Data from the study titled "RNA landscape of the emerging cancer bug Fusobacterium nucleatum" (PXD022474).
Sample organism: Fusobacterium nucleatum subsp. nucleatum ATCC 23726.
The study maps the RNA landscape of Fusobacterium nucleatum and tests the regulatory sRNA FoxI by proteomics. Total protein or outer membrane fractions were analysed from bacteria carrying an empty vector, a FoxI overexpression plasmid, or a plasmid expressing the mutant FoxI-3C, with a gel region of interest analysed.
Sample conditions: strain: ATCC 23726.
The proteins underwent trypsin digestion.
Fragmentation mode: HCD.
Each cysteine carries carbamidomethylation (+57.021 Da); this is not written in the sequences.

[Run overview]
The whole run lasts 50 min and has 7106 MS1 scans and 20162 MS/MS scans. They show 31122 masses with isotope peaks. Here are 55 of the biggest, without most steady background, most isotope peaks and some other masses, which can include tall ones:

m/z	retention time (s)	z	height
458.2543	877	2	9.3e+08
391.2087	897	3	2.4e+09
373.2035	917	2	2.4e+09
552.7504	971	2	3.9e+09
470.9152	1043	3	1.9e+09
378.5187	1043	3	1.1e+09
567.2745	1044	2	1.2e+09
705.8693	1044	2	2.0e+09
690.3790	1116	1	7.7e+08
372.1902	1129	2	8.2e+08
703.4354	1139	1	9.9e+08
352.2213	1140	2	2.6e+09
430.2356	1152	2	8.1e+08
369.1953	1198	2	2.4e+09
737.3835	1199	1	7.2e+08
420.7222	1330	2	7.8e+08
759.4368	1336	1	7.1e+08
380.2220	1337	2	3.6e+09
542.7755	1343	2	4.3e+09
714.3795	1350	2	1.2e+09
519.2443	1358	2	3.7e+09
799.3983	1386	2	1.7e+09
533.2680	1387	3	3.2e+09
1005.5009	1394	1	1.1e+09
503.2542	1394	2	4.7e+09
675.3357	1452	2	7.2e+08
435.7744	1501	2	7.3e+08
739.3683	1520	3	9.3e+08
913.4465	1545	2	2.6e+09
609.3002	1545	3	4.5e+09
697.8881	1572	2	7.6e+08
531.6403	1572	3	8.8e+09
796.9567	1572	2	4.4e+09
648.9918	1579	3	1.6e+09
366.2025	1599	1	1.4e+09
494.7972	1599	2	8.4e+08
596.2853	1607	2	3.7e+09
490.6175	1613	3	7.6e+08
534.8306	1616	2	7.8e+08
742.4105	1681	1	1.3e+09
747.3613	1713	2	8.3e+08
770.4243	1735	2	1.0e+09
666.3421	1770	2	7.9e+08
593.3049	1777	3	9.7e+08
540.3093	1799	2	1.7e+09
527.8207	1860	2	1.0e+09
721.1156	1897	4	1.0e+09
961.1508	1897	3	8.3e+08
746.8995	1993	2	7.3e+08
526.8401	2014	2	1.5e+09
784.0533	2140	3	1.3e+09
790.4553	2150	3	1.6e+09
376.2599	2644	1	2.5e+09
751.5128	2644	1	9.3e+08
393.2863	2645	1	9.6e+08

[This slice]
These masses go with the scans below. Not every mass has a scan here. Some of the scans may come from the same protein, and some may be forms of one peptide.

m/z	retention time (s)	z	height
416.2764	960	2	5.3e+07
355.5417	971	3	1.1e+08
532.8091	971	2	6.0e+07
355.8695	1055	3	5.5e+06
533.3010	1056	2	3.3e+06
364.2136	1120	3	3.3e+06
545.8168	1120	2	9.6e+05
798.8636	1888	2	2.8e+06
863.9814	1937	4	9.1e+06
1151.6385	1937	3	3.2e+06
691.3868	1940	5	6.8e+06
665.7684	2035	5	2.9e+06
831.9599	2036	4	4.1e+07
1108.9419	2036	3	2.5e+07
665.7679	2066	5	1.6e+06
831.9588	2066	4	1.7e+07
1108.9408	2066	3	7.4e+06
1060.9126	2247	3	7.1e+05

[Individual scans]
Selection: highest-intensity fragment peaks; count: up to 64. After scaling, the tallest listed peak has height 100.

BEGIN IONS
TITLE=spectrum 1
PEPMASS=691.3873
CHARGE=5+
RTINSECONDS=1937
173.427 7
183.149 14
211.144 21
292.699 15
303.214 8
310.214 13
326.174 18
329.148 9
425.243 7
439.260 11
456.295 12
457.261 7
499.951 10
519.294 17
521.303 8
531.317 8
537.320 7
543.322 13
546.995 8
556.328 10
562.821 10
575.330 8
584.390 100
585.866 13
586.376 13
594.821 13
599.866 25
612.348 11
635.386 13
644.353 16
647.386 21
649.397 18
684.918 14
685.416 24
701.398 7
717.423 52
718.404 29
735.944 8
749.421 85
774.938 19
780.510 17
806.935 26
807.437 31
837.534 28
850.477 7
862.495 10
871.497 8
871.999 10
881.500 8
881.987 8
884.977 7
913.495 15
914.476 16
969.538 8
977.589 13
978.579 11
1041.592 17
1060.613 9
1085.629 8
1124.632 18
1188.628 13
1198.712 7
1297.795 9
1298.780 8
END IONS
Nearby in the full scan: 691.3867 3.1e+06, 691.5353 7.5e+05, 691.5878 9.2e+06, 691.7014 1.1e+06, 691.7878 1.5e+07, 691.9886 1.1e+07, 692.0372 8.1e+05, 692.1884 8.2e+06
Suggested sequence: KYNLKPLVEIVATGTGGVDPLVM(+15.99)GM(+15.99)GPVPAIRK
Conf.: 99%
Protein: Acetyl-CoA C-acetyltransferase (atoB, D5RE94)
Peaks accounted for: 183.149 (internal PL-CO), 211.144 (internal PL), 292.699 (y5^2), 303.214 (y2), 310.214 (internal PLV), 326.174 (internal DPL), 329.148 (internal GGVD), 425.243 (internal VDPL), 439.260 (internal PLVE), 499.951 (y14^3), 519.294 (b4), 521.303 (y10^2), 543.322 (b9^2), 562.821 (y11-CH4SO^2), 584.390 (y5), 594.821 (y11^2), 599.866 (b10^2), 612.348 (y12-CH4SO^2), 644.353 (y12^2), 647.386 (b5), 649.397 (b11^2), 684.918 (b12^2), 717.423 (y14-CH4SO^2), 749.421 (y14^2), 774.938 (y15-CH4SO^2), 780.510 (y7), 806.935 (y15^2), 807.437 (y15^2+i), 837.534 (y8), 862.495 (b17-H2O^2), 871.497 (b17^2), 871.999 (b17^2+i), 884.977 (y17^2), 913.495 (y18^2), 969.538 (b19-H2O^2), 977.589 (y10-CH4SO), 1041.592 (y10), 1085.629 (b9), 1124.632 (b22-NH3^2), 1188.628 (y11), 1198.712 (b10), 1297.795 (b11)

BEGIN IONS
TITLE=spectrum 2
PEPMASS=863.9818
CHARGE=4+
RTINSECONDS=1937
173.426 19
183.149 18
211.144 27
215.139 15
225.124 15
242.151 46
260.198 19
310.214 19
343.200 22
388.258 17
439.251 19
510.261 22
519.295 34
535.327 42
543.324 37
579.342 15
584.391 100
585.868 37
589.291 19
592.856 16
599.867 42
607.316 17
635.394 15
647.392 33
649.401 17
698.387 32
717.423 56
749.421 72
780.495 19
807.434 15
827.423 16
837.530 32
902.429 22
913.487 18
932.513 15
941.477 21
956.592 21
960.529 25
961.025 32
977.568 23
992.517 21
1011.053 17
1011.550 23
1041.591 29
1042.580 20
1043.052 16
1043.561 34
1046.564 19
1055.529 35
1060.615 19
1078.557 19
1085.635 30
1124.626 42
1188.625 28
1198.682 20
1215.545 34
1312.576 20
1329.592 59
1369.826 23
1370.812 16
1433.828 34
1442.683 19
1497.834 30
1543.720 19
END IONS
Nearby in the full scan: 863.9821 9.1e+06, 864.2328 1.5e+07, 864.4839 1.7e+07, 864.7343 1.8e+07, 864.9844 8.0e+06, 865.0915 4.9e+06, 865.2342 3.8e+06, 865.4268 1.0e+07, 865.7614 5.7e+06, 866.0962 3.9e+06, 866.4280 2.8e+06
Same neutral mass as scan 1, in a different charge state and at about the same time. Shared peaks include that scan's b10^2, b11^2, y5, y8, y10, y11, y14^2 and y18^2.
Suggested sequence: KYNLKPLVEIVATGTGGVDPLVM(+15.99)GM(+15.99)GPVPAIRK
Conf.: 90%
Protein: Acetyl-CoA C-acetyltransferase (atoB, D5RE94)
Peaks accounted for: 310.214 (internal PLV), 519.295 (b4), 543.324 (b9^2), 584.391 (y5), 599.867 (b10^2), 647.392 (b5), 649.401 (b11^2), 717.423 (y14-CH4SO^2), 749.421 (y14^2), 837.530 (y8), 913.487 (y18^2), 956.592 (b8), 960.529 (y20-CH4SO^2), 961.025 (y20-CH4SO^2+i), 992.517 (y20^2), 1011.053 (y21-CH4SO^2), 1011.550 (y21-CH4SO^2+i), 1041.591 (y10), 1043.052 (y21^2), 1043.561 (y21^2+i), 1046.564 (y22-CH4SO^2), 1078.557 (y22^2), 1085.635 (b9), 1124.626 (b22-NH3^2), 1188.625 (y11), 1433.828 (y14-CH4SO), 1497.834 (y14)

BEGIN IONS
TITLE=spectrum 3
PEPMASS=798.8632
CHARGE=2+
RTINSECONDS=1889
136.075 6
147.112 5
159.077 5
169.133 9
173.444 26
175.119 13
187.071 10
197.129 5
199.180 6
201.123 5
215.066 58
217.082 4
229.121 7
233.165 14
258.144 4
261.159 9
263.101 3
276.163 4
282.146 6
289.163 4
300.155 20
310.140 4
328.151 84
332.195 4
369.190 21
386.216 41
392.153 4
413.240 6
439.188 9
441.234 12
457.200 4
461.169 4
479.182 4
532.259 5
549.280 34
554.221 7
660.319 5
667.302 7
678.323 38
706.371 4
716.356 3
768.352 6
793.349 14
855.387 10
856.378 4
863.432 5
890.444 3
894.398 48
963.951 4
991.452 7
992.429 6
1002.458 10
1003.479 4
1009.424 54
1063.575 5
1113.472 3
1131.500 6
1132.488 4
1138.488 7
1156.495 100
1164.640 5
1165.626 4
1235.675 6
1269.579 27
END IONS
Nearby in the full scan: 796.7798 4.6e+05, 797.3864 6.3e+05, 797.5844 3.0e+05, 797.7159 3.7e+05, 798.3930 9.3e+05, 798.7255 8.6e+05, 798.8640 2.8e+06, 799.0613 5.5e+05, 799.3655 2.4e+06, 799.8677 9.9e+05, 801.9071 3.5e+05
Suggested sequence: (+42.01)-GDIIFDTDEYPNR
Conf.: 85%
Protein: Acetyl-CoA C-acetyltransferase (atoB, D5RE94)
Peaks accounted for: 136.075 (immonium Y), 175.119 (y1), 187.071 (a2), 201.123 (internal DI-CO), 215.066 (b2), 217.082 (internal DT), 229.121 (internal DI), 233.165 (internal IF-CO), 261.159 (internal IF), 263.101 (internal FD), 289.163 (y2), 300.155 (a3), 310.140 (b3-H2O), 328.151 (b3), 369.190 (y3-NH3), 386.216 (y3), 413.240 (a4), 439.188 (y7-NH3^2), 441.234 (b4), 479.182 (internal FDTD), 549.280 (y4), 678.323 (y5), 793.349 (y6), 894.398 (y7), 1009.424 (y8), 1138.488 (y9-H2O), 1156.495 (y9), 1269.579 (y10)

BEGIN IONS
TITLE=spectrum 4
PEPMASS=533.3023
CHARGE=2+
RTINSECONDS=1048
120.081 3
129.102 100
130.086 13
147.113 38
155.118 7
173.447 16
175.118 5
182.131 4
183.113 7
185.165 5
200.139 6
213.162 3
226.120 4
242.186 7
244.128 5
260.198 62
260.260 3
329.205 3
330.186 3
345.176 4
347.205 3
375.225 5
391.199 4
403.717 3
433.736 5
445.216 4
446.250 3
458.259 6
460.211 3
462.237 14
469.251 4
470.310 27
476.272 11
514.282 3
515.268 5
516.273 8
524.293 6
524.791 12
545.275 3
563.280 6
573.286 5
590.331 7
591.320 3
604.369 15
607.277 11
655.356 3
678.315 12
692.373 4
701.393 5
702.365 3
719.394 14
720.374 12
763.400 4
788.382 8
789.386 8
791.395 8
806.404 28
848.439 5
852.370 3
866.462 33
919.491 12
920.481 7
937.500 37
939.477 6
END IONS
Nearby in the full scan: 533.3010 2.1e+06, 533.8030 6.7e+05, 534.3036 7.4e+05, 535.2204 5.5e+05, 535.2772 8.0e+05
Suggested sequence: KAFN(+0.98)KTDLK
Conf.: 99%
Protein: Acetyl-CoA C-acetyltransferase (atoB, D5RE94)
Peaks accounted for: 120.081 (immonium F), 129.102 (y1-H2O), 130.086 (y1-NH3), 147.113 (y1), 182.131 (b2-H2O), 183.113 (b2-NH3), 200.139 (b2), 242.186 (y2-H2O), 244.128 (internal N(+0.98)K), 260.198 (y2), 330.186 (b3-NH3), 345.176 (internal N(+0.98)KT), 347.205 (b3), 375.225 (y3), 391.199 (internal FN(+0.98)K), 433.736 (y7^2), 458.259 (y4-H2O), 462.237 (b4), 469.251 (y8^2), 476.272 (y4), 524.293 (p-H2O^2), 524.791 (p-NH3^2), 590.331 (b5), 604.369 (y5), 701.393 (y6-H2O), 702.365 (y6-NH3), 719.394 (y6), 789.386 (b7-NH3), 806.404 (b7), 866.462 (y7), 919.491 (b8), 920.481 (y8-NH3), 937.500 (y8)

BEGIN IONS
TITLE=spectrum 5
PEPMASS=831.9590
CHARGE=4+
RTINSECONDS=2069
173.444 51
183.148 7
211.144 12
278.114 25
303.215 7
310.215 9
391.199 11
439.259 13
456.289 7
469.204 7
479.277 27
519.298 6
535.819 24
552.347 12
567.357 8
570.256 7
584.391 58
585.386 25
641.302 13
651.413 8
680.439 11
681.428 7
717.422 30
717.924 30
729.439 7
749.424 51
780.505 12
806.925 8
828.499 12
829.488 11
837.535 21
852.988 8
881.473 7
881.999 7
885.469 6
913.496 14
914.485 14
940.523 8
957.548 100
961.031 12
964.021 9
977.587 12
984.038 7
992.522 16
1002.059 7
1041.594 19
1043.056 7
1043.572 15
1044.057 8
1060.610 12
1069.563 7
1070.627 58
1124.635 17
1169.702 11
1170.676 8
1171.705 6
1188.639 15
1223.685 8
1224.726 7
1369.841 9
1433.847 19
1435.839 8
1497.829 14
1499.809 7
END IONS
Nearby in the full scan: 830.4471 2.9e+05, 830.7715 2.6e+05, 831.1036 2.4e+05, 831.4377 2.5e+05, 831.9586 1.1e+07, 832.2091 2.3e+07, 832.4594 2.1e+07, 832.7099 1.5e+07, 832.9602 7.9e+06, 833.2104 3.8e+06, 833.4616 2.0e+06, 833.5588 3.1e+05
Against scan 2, the neutral mass is about 128.09 Da lighter. Shared peaks include scan 2's y8, y10, y11, y14, y14^2, y18^2, y20^2 and y21^2. Moved by the same mass, divided by the ion's charge: that scan's b4 to 391.199 (b3 here), b5 to 519.298 (b4 here), b8 to 828.499 (b7 here), b9 to 957.548 (b8 here), b9^2 to 479.277 (b8^2 here).
Suggested sequence: YNLKPLVEIVATGTGGVDPLVM(+15.99)GM(+15.99)GPVPAIRK
Conf.: 99%
Protein: Acetyl-CoA C-acetyltransferase (atoB, D5RE94)
Peaks accounted for: 183.148 (internal PL-CO), 211.144 (internal PL), 278.114 (b2), 303.215 (y2), 310.215 (internal PLV), 391.199 (b3), 439.259 (internal PLVE), 479.277 (b8^2), 519.298 (b4), 535.819 (b9^2), 567.357 (y5-NH3), 584.391 (y5), 651.413 (internal PLVEIV), 717.422 (y14-CH4SO^2), 717.924 (y14-CH4SO^2+i), 729.439 (b6), 749.424 (y14^2), 780.505 (y7), 806.925 (y15^2), 828.499 (b7), 837.535 (y8), 913.496 (y18^2), 914.485 (b18^2), 940.523 (b8-NH3), 957.548 (b8), 964.021 (y19^2), 992.522 (y20^2), 1041.594 (y10), 1043.056 (y21^2), 1060.610 (b21-NH3^2), 1069.563 (y22-H2O^2), 1070.627 (b9), 1124.635 (y11-CH4SO), 1169.702 (b10), 1188.639 (y11), 1223.685 (b11-NH3), 1433.847 (y14-CH4SO), 1497.829 (y14)

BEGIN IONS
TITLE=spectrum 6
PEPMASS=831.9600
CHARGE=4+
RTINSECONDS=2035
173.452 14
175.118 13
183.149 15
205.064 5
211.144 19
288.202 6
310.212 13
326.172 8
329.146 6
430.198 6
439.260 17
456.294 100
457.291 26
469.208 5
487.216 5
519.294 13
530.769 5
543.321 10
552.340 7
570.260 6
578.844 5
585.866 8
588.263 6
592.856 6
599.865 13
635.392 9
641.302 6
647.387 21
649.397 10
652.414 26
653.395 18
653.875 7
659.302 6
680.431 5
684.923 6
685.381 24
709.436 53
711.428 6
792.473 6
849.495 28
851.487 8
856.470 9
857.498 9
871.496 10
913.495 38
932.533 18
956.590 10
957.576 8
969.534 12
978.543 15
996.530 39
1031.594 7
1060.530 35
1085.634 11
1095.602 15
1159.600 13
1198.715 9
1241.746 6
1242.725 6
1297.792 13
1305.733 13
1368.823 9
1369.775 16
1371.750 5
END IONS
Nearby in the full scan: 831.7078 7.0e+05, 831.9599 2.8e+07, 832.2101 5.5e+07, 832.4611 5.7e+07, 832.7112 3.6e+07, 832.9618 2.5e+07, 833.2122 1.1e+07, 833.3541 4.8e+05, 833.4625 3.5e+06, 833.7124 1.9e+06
Relative to scan 2, the neutral mass is about 128.09 Da lighter. The peaks in common include scan 2's b4, b5, b8, b9, b9^2, b10^2 and b11^2. Moved by the same mass: scan 2's y5 to 456.294 (y4 here), y8 to 709.436 (y7 here), y10 to 913.495 (y9 here), y11 to 1060.530 (y10 here).
Suggested sequence: KYNLKPLVEIVATGTGGVDPLVM(+15.99)GM(+15.99)GPVPAIR
Conf.: 99%
Protein: Acetyl-CoA C-acetyltransferase (atoB, D5RE94)
Peaks accounted for: 175.118 (y1), 183.149 (internal PL-CO), 205.064 (internal M(+15.99)G), 211.144 (internal PL), 288.202 (y2), 310.212 (internal PLV), 326.172 (internal DPL), 329.146 (internal GGVD), 439.260 (y4-NH3), 456.294 (y4), 519.294 (b4), 530.769 (y10^2), 543.321 (b9^2), 552.340 (internal PLVEI), 599.865 (b10^2), 635.392 (y6-NH3), 647.387 (b5), 649.397 (b11^2), 652.414 (y6), 684.923 (b12^2), 709.436 (y7), 792.473 (y8-CH4SO), 849.495 (y9-CH4SO), 856.470 (y8), 871.496 (b17^2), 913.495 (y9), 956.590 (b8), 969.534 (b19-H2O^2), 978.543 (b19^2), 996.530 (y10-CH4SO), 1060.530 (y10), 1085.634 (b9), 1095.602 (y11-CH4SO), 1159.600 (y11), 1198.715 (b10), 1297.792 (b11), 1305.733 (y13-CH4SO), 1368.823 (b12)

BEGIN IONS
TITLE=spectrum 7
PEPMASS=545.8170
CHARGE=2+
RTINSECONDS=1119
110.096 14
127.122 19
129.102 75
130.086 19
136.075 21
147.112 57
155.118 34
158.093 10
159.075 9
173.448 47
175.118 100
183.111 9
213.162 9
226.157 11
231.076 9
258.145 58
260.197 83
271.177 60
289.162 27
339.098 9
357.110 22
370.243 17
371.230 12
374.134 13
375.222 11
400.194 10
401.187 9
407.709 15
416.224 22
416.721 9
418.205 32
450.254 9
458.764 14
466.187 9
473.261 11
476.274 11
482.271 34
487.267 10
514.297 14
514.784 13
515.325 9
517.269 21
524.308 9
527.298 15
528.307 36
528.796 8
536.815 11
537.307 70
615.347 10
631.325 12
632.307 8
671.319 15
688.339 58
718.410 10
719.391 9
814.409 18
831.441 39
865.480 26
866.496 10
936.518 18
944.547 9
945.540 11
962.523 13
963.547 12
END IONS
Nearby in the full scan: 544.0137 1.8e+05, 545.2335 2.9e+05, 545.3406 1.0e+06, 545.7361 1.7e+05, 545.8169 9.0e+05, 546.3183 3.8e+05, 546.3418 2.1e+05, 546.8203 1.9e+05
Relative to scan 4, the neutral mass is about 25.03 Da heavier. Shared peaks include that scan's y1, y2, y3 and y4. Moved by the same mass: scan 4's b4 to 487.267, b7 to 831.441.
Suggested sequence: (+26.02)-KAFNKTDLK
Conf.: 85%
Protein: Acetyl-CoA C-acetyltransferase (atoB, D5RE94)
Peaks accounted for: 127.122 (a1), 129.102 (y1-H2O), 130.086 (y1-NH3), 147.112 (y1), 155.118 (b1), 226.157 (b2), 260.197 (y2), 375.222 (y3), 407.709 (b7-NH3^2), 416.224 (b7^2), 476.274 (y4), 487.267 (b4), 536.815 (p-H2O^2), 537.307 (p-NH3^2), 718.410 (y6), 814.409 (b7-NH3), 831.441 (b7), 865.480 (y7), 936.518 (y8)

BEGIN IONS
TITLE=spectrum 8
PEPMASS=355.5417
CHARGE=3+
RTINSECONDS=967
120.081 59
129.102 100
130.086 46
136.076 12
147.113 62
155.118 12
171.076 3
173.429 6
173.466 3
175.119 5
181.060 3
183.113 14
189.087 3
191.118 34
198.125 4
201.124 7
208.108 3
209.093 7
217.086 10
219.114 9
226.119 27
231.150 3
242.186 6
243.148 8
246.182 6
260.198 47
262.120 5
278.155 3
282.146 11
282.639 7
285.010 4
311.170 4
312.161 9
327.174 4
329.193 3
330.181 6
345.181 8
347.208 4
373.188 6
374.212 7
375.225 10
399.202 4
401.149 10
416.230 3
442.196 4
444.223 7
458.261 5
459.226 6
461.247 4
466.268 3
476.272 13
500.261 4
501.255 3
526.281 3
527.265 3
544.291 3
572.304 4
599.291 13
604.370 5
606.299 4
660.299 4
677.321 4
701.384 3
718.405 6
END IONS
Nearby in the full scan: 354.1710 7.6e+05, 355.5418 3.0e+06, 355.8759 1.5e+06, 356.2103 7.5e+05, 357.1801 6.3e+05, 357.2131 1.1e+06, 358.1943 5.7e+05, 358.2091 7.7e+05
Relative to scan 4, this peptide measures about 0.99 Da lighter. Recurring here: that scan's b3, y1, y2, y3, y4 and y5. Moved by the same mass: that scan's b4 to 461.247, y6 to 718.405.
Suggested sequence: KAFNKTDLK
Conf.: 99%
Protein: Acetyl-CoA C-acetyltransferase (atoB, D5RE94)
Peaks accounted for: 120.081 (immonium F), 129.102 (y1-H2O), 130.086 (y1-NH3), 147.113 (y1), 183.113 (b2-NH3), 191.118 (internal AF-CO), 219.114 (internal AF), 242.186 (y2-H2O), 260.198 (y2), 262.120 (internal FN), 329.193 (b3-H2O), 330.181 (b3-NH3), 347.208 (b3), 375.225 (y3), 444.223 (b4-NH3), 458.261 (y4-H2O), 461.247 (b4), 476.272 (y4), 604.370 (y5), 701.384 (y6-NH3), 718.405 (y6)

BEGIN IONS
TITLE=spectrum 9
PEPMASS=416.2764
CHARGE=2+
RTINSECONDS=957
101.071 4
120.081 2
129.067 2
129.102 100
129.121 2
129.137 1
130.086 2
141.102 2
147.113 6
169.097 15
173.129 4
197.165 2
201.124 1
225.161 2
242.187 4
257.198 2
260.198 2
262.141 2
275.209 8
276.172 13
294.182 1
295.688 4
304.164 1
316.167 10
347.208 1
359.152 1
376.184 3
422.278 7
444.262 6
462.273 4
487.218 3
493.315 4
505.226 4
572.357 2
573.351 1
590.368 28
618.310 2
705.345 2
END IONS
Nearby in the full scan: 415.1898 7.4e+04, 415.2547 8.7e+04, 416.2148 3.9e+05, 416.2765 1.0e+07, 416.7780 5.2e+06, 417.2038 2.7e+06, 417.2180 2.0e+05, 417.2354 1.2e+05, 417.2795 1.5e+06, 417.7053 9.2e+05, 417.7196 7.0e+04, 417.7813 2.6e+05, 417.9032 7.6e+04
Suggested sequence: no confident match

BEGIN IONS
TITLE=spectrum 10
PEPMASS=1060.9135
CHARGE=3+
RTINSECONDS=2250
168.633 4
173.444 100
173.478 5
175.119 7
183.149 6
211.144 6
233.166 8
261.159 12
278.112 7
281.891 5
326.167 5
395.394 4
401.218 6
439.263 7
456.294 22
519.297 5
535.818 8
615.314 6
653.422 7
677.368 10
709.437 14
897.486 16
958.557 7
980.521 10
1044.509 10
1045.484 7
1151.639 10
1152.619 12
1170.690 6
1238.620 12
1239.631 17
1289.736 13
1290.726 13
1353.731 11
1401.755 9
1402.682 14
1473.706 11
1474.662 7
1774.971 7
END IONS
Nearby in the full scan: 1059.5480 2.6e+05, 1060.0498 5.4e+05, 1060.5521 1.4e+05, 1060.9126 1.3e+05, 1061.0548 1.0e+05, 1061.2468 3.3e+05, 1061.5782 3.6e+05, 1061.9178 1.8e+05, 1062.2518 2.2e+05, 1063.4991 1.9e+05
Relative to scan 5, this peptide measures about 144.09 Da lighter. Shared peaks include scan 5's b2, b4 and b9^2. Shifted by that mass, divided by the ion's charge: scan 5's y10 to 897.486 (y9 here), y14 to 1353.731 (y13 here), y14^2 to 677.368 (y13^2 here).
Suggested sequence: YNLKPLVEIVATGTGGVDPLVM(+15.99)GMGPVPAIR
Conf.: 90%
Protein: Acetyl-CoA C-acetyltransferase (atoB, D5RE94)
Peaks accounted for: 175.119 (y1), 278.112 (b2), 439.263 (y4-NH3), 456.294 (y4), 519.297 (b4), 535.818 (b9^2), 677.368 (y13^2), 709.437 (y7), 897.486 (y9), 1289.736 (y13-CH4SO), 1353.731 (y13)

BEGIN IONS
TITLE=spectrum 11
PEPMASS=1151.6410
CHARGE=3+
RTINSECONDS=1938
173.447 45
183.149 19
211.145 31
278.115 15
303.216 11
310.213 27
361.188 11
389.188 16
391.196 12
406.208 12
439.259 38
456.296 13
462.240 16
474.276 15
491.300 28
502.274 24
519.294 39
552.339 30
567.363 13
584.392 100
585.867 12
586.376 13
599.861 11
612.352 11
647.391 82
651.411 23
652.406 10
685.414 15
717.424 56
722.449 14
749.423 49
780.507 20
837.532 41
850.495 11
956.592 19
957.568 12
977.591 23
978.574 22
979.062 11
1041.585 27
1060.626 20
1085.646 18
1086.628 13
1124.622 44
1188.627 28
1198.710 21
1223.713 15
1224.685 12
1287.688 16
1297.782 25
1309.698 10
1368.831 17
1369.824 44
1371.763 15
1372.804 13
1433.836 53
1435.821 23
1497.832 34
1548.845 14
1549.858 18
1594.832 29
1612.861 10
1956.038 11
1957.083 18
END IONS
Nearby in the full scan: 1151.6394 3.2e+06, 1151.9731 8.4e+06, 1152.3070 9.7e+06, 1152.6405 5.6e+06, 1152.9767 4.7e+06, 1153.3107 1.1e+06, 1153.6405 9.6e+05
The same neutral mass as scan 1, at another charge and at about the same time. The peaks in common include that scan's b11, y2, y5, y7, y8, y10, y11 and y14^2.
Suggested sequence: KYNLKPLVEIVATGTGGVDPLVM(+15.99)GM(+15.99)GPVPAIRK
Conf.: 99%
Protein: Acetyl-CoA C-acetyltransferase (atoB, D5RE94)
Peaks accounted for: 183.149 (internal PL-CO), 211.145 (internal PL), 278.115 (internal YN), 303.216 (y2), 310.213 (internal PLV), 389.188 (b3-NH3), 391.196 (internal YNL), 406.208 (b3), 439.259 (internal PLVE), 491.300 (a4), 502.274 (b4-NH3), 519.294 (b4), 552.339 (internal PLVEI), 567.363 (y5-NH3), 584.392 (y5), 599.861 (b10^2), 647.391 (b5), 651.411 (internal PLVEIV), 717.424 (y14-CH4SO^2), 749.423 (y14^2), 780.507 (y7), 837.532 (y8), 956.592 (b8), 977.591 (y10-CH4SO), 1041.585 (y10), 1085.646 (b9), 1124.622 (b22-NH3^2), 1188.627 (y11), 1198.710 (b10), 1287.688 (y12), 1297.782 (b11), 1368.831 (b12), 1433.836 (y14-CH4SO), 1497.832 (y14), 1594.832 (y15-H2O), 1612.861 (y15)

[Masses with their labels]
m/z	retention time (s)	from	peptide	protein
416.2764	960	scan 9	unlabelled	-
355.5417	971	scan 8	KAFNKTDLK	atoB
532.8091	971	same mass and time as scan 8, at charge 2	KAFNKTDLK	atoB
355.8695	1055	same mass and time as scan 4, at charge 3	KAFN(+0.98)KTDLK	atoB
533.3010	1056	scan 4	KAFN(+0.98)KTDLK	atoB
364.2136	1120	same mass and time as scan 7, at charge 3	(+26.02)-KAFNKTDLK	atoB
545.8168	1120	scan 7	(+26.02)-KAFNKTDLK	atoB
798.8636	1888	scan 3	(+42.01)-GDIIFDTDEYPNR	atoB
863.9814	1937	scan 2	KYNLKPLVEIVATGTGGVDPLVM(+15.99)GM(+15.99)GPVPAIRK	atoB
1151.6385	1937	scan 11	KYNLKPLVEIVATGTGGVDPLVM(+15.99)GM(+15.99)GPVPAIRK	atoB
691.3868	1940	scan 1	KYNLKPLVEIVATGTGGVDPLVM(+15.99)GM(+15.99)GPVPAIRK	atoB
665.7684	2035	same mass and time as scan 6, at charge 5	KYNLKPLVEIVATGTGGVDPLVM(+15.99)GM(+15.99)GPVPAIR	atoB
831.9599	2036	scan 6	KYNLKPLVEIVATGTGGVDPLVM(+15.99)GM(+15.99)GPVPAIR	atoB
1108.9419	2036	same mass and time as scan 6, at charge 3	KYNLKPLVEIVATGTGGVDPLVM(+15.99)GM(+15.99)GPVPAIR	atoB
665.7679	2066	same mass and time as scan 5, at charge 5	YNLKPLVEIVATGTGGVDPLVM(+15.99)GM(+15.99)GPVPAIRK	atoB
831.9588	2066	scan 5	YNLKPLVEIVATGTGGVDPLVM(+15.99)GM(+15.99)GPVPAIRK	atoB
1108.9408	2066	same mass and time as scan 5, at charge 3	YNLKPLVEIVATGTGGVDPLVM(+15.99)GM(+15.99)GPVPAIRK	atoB
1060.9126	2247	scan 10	YNLKPLVEIVATGTGGVDPLVM(+15.99)GMGPVPAIR	atoB

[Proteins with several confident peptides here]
- Scans 1, 2, 3, 4, 5, 6, 7, 8, 10 and 11: 6 peptides of Acetyl-CoA C-acetyltransferase (atoB, D5RE94). These scans cover residues 210-222 and 267-307 of its 402 residues.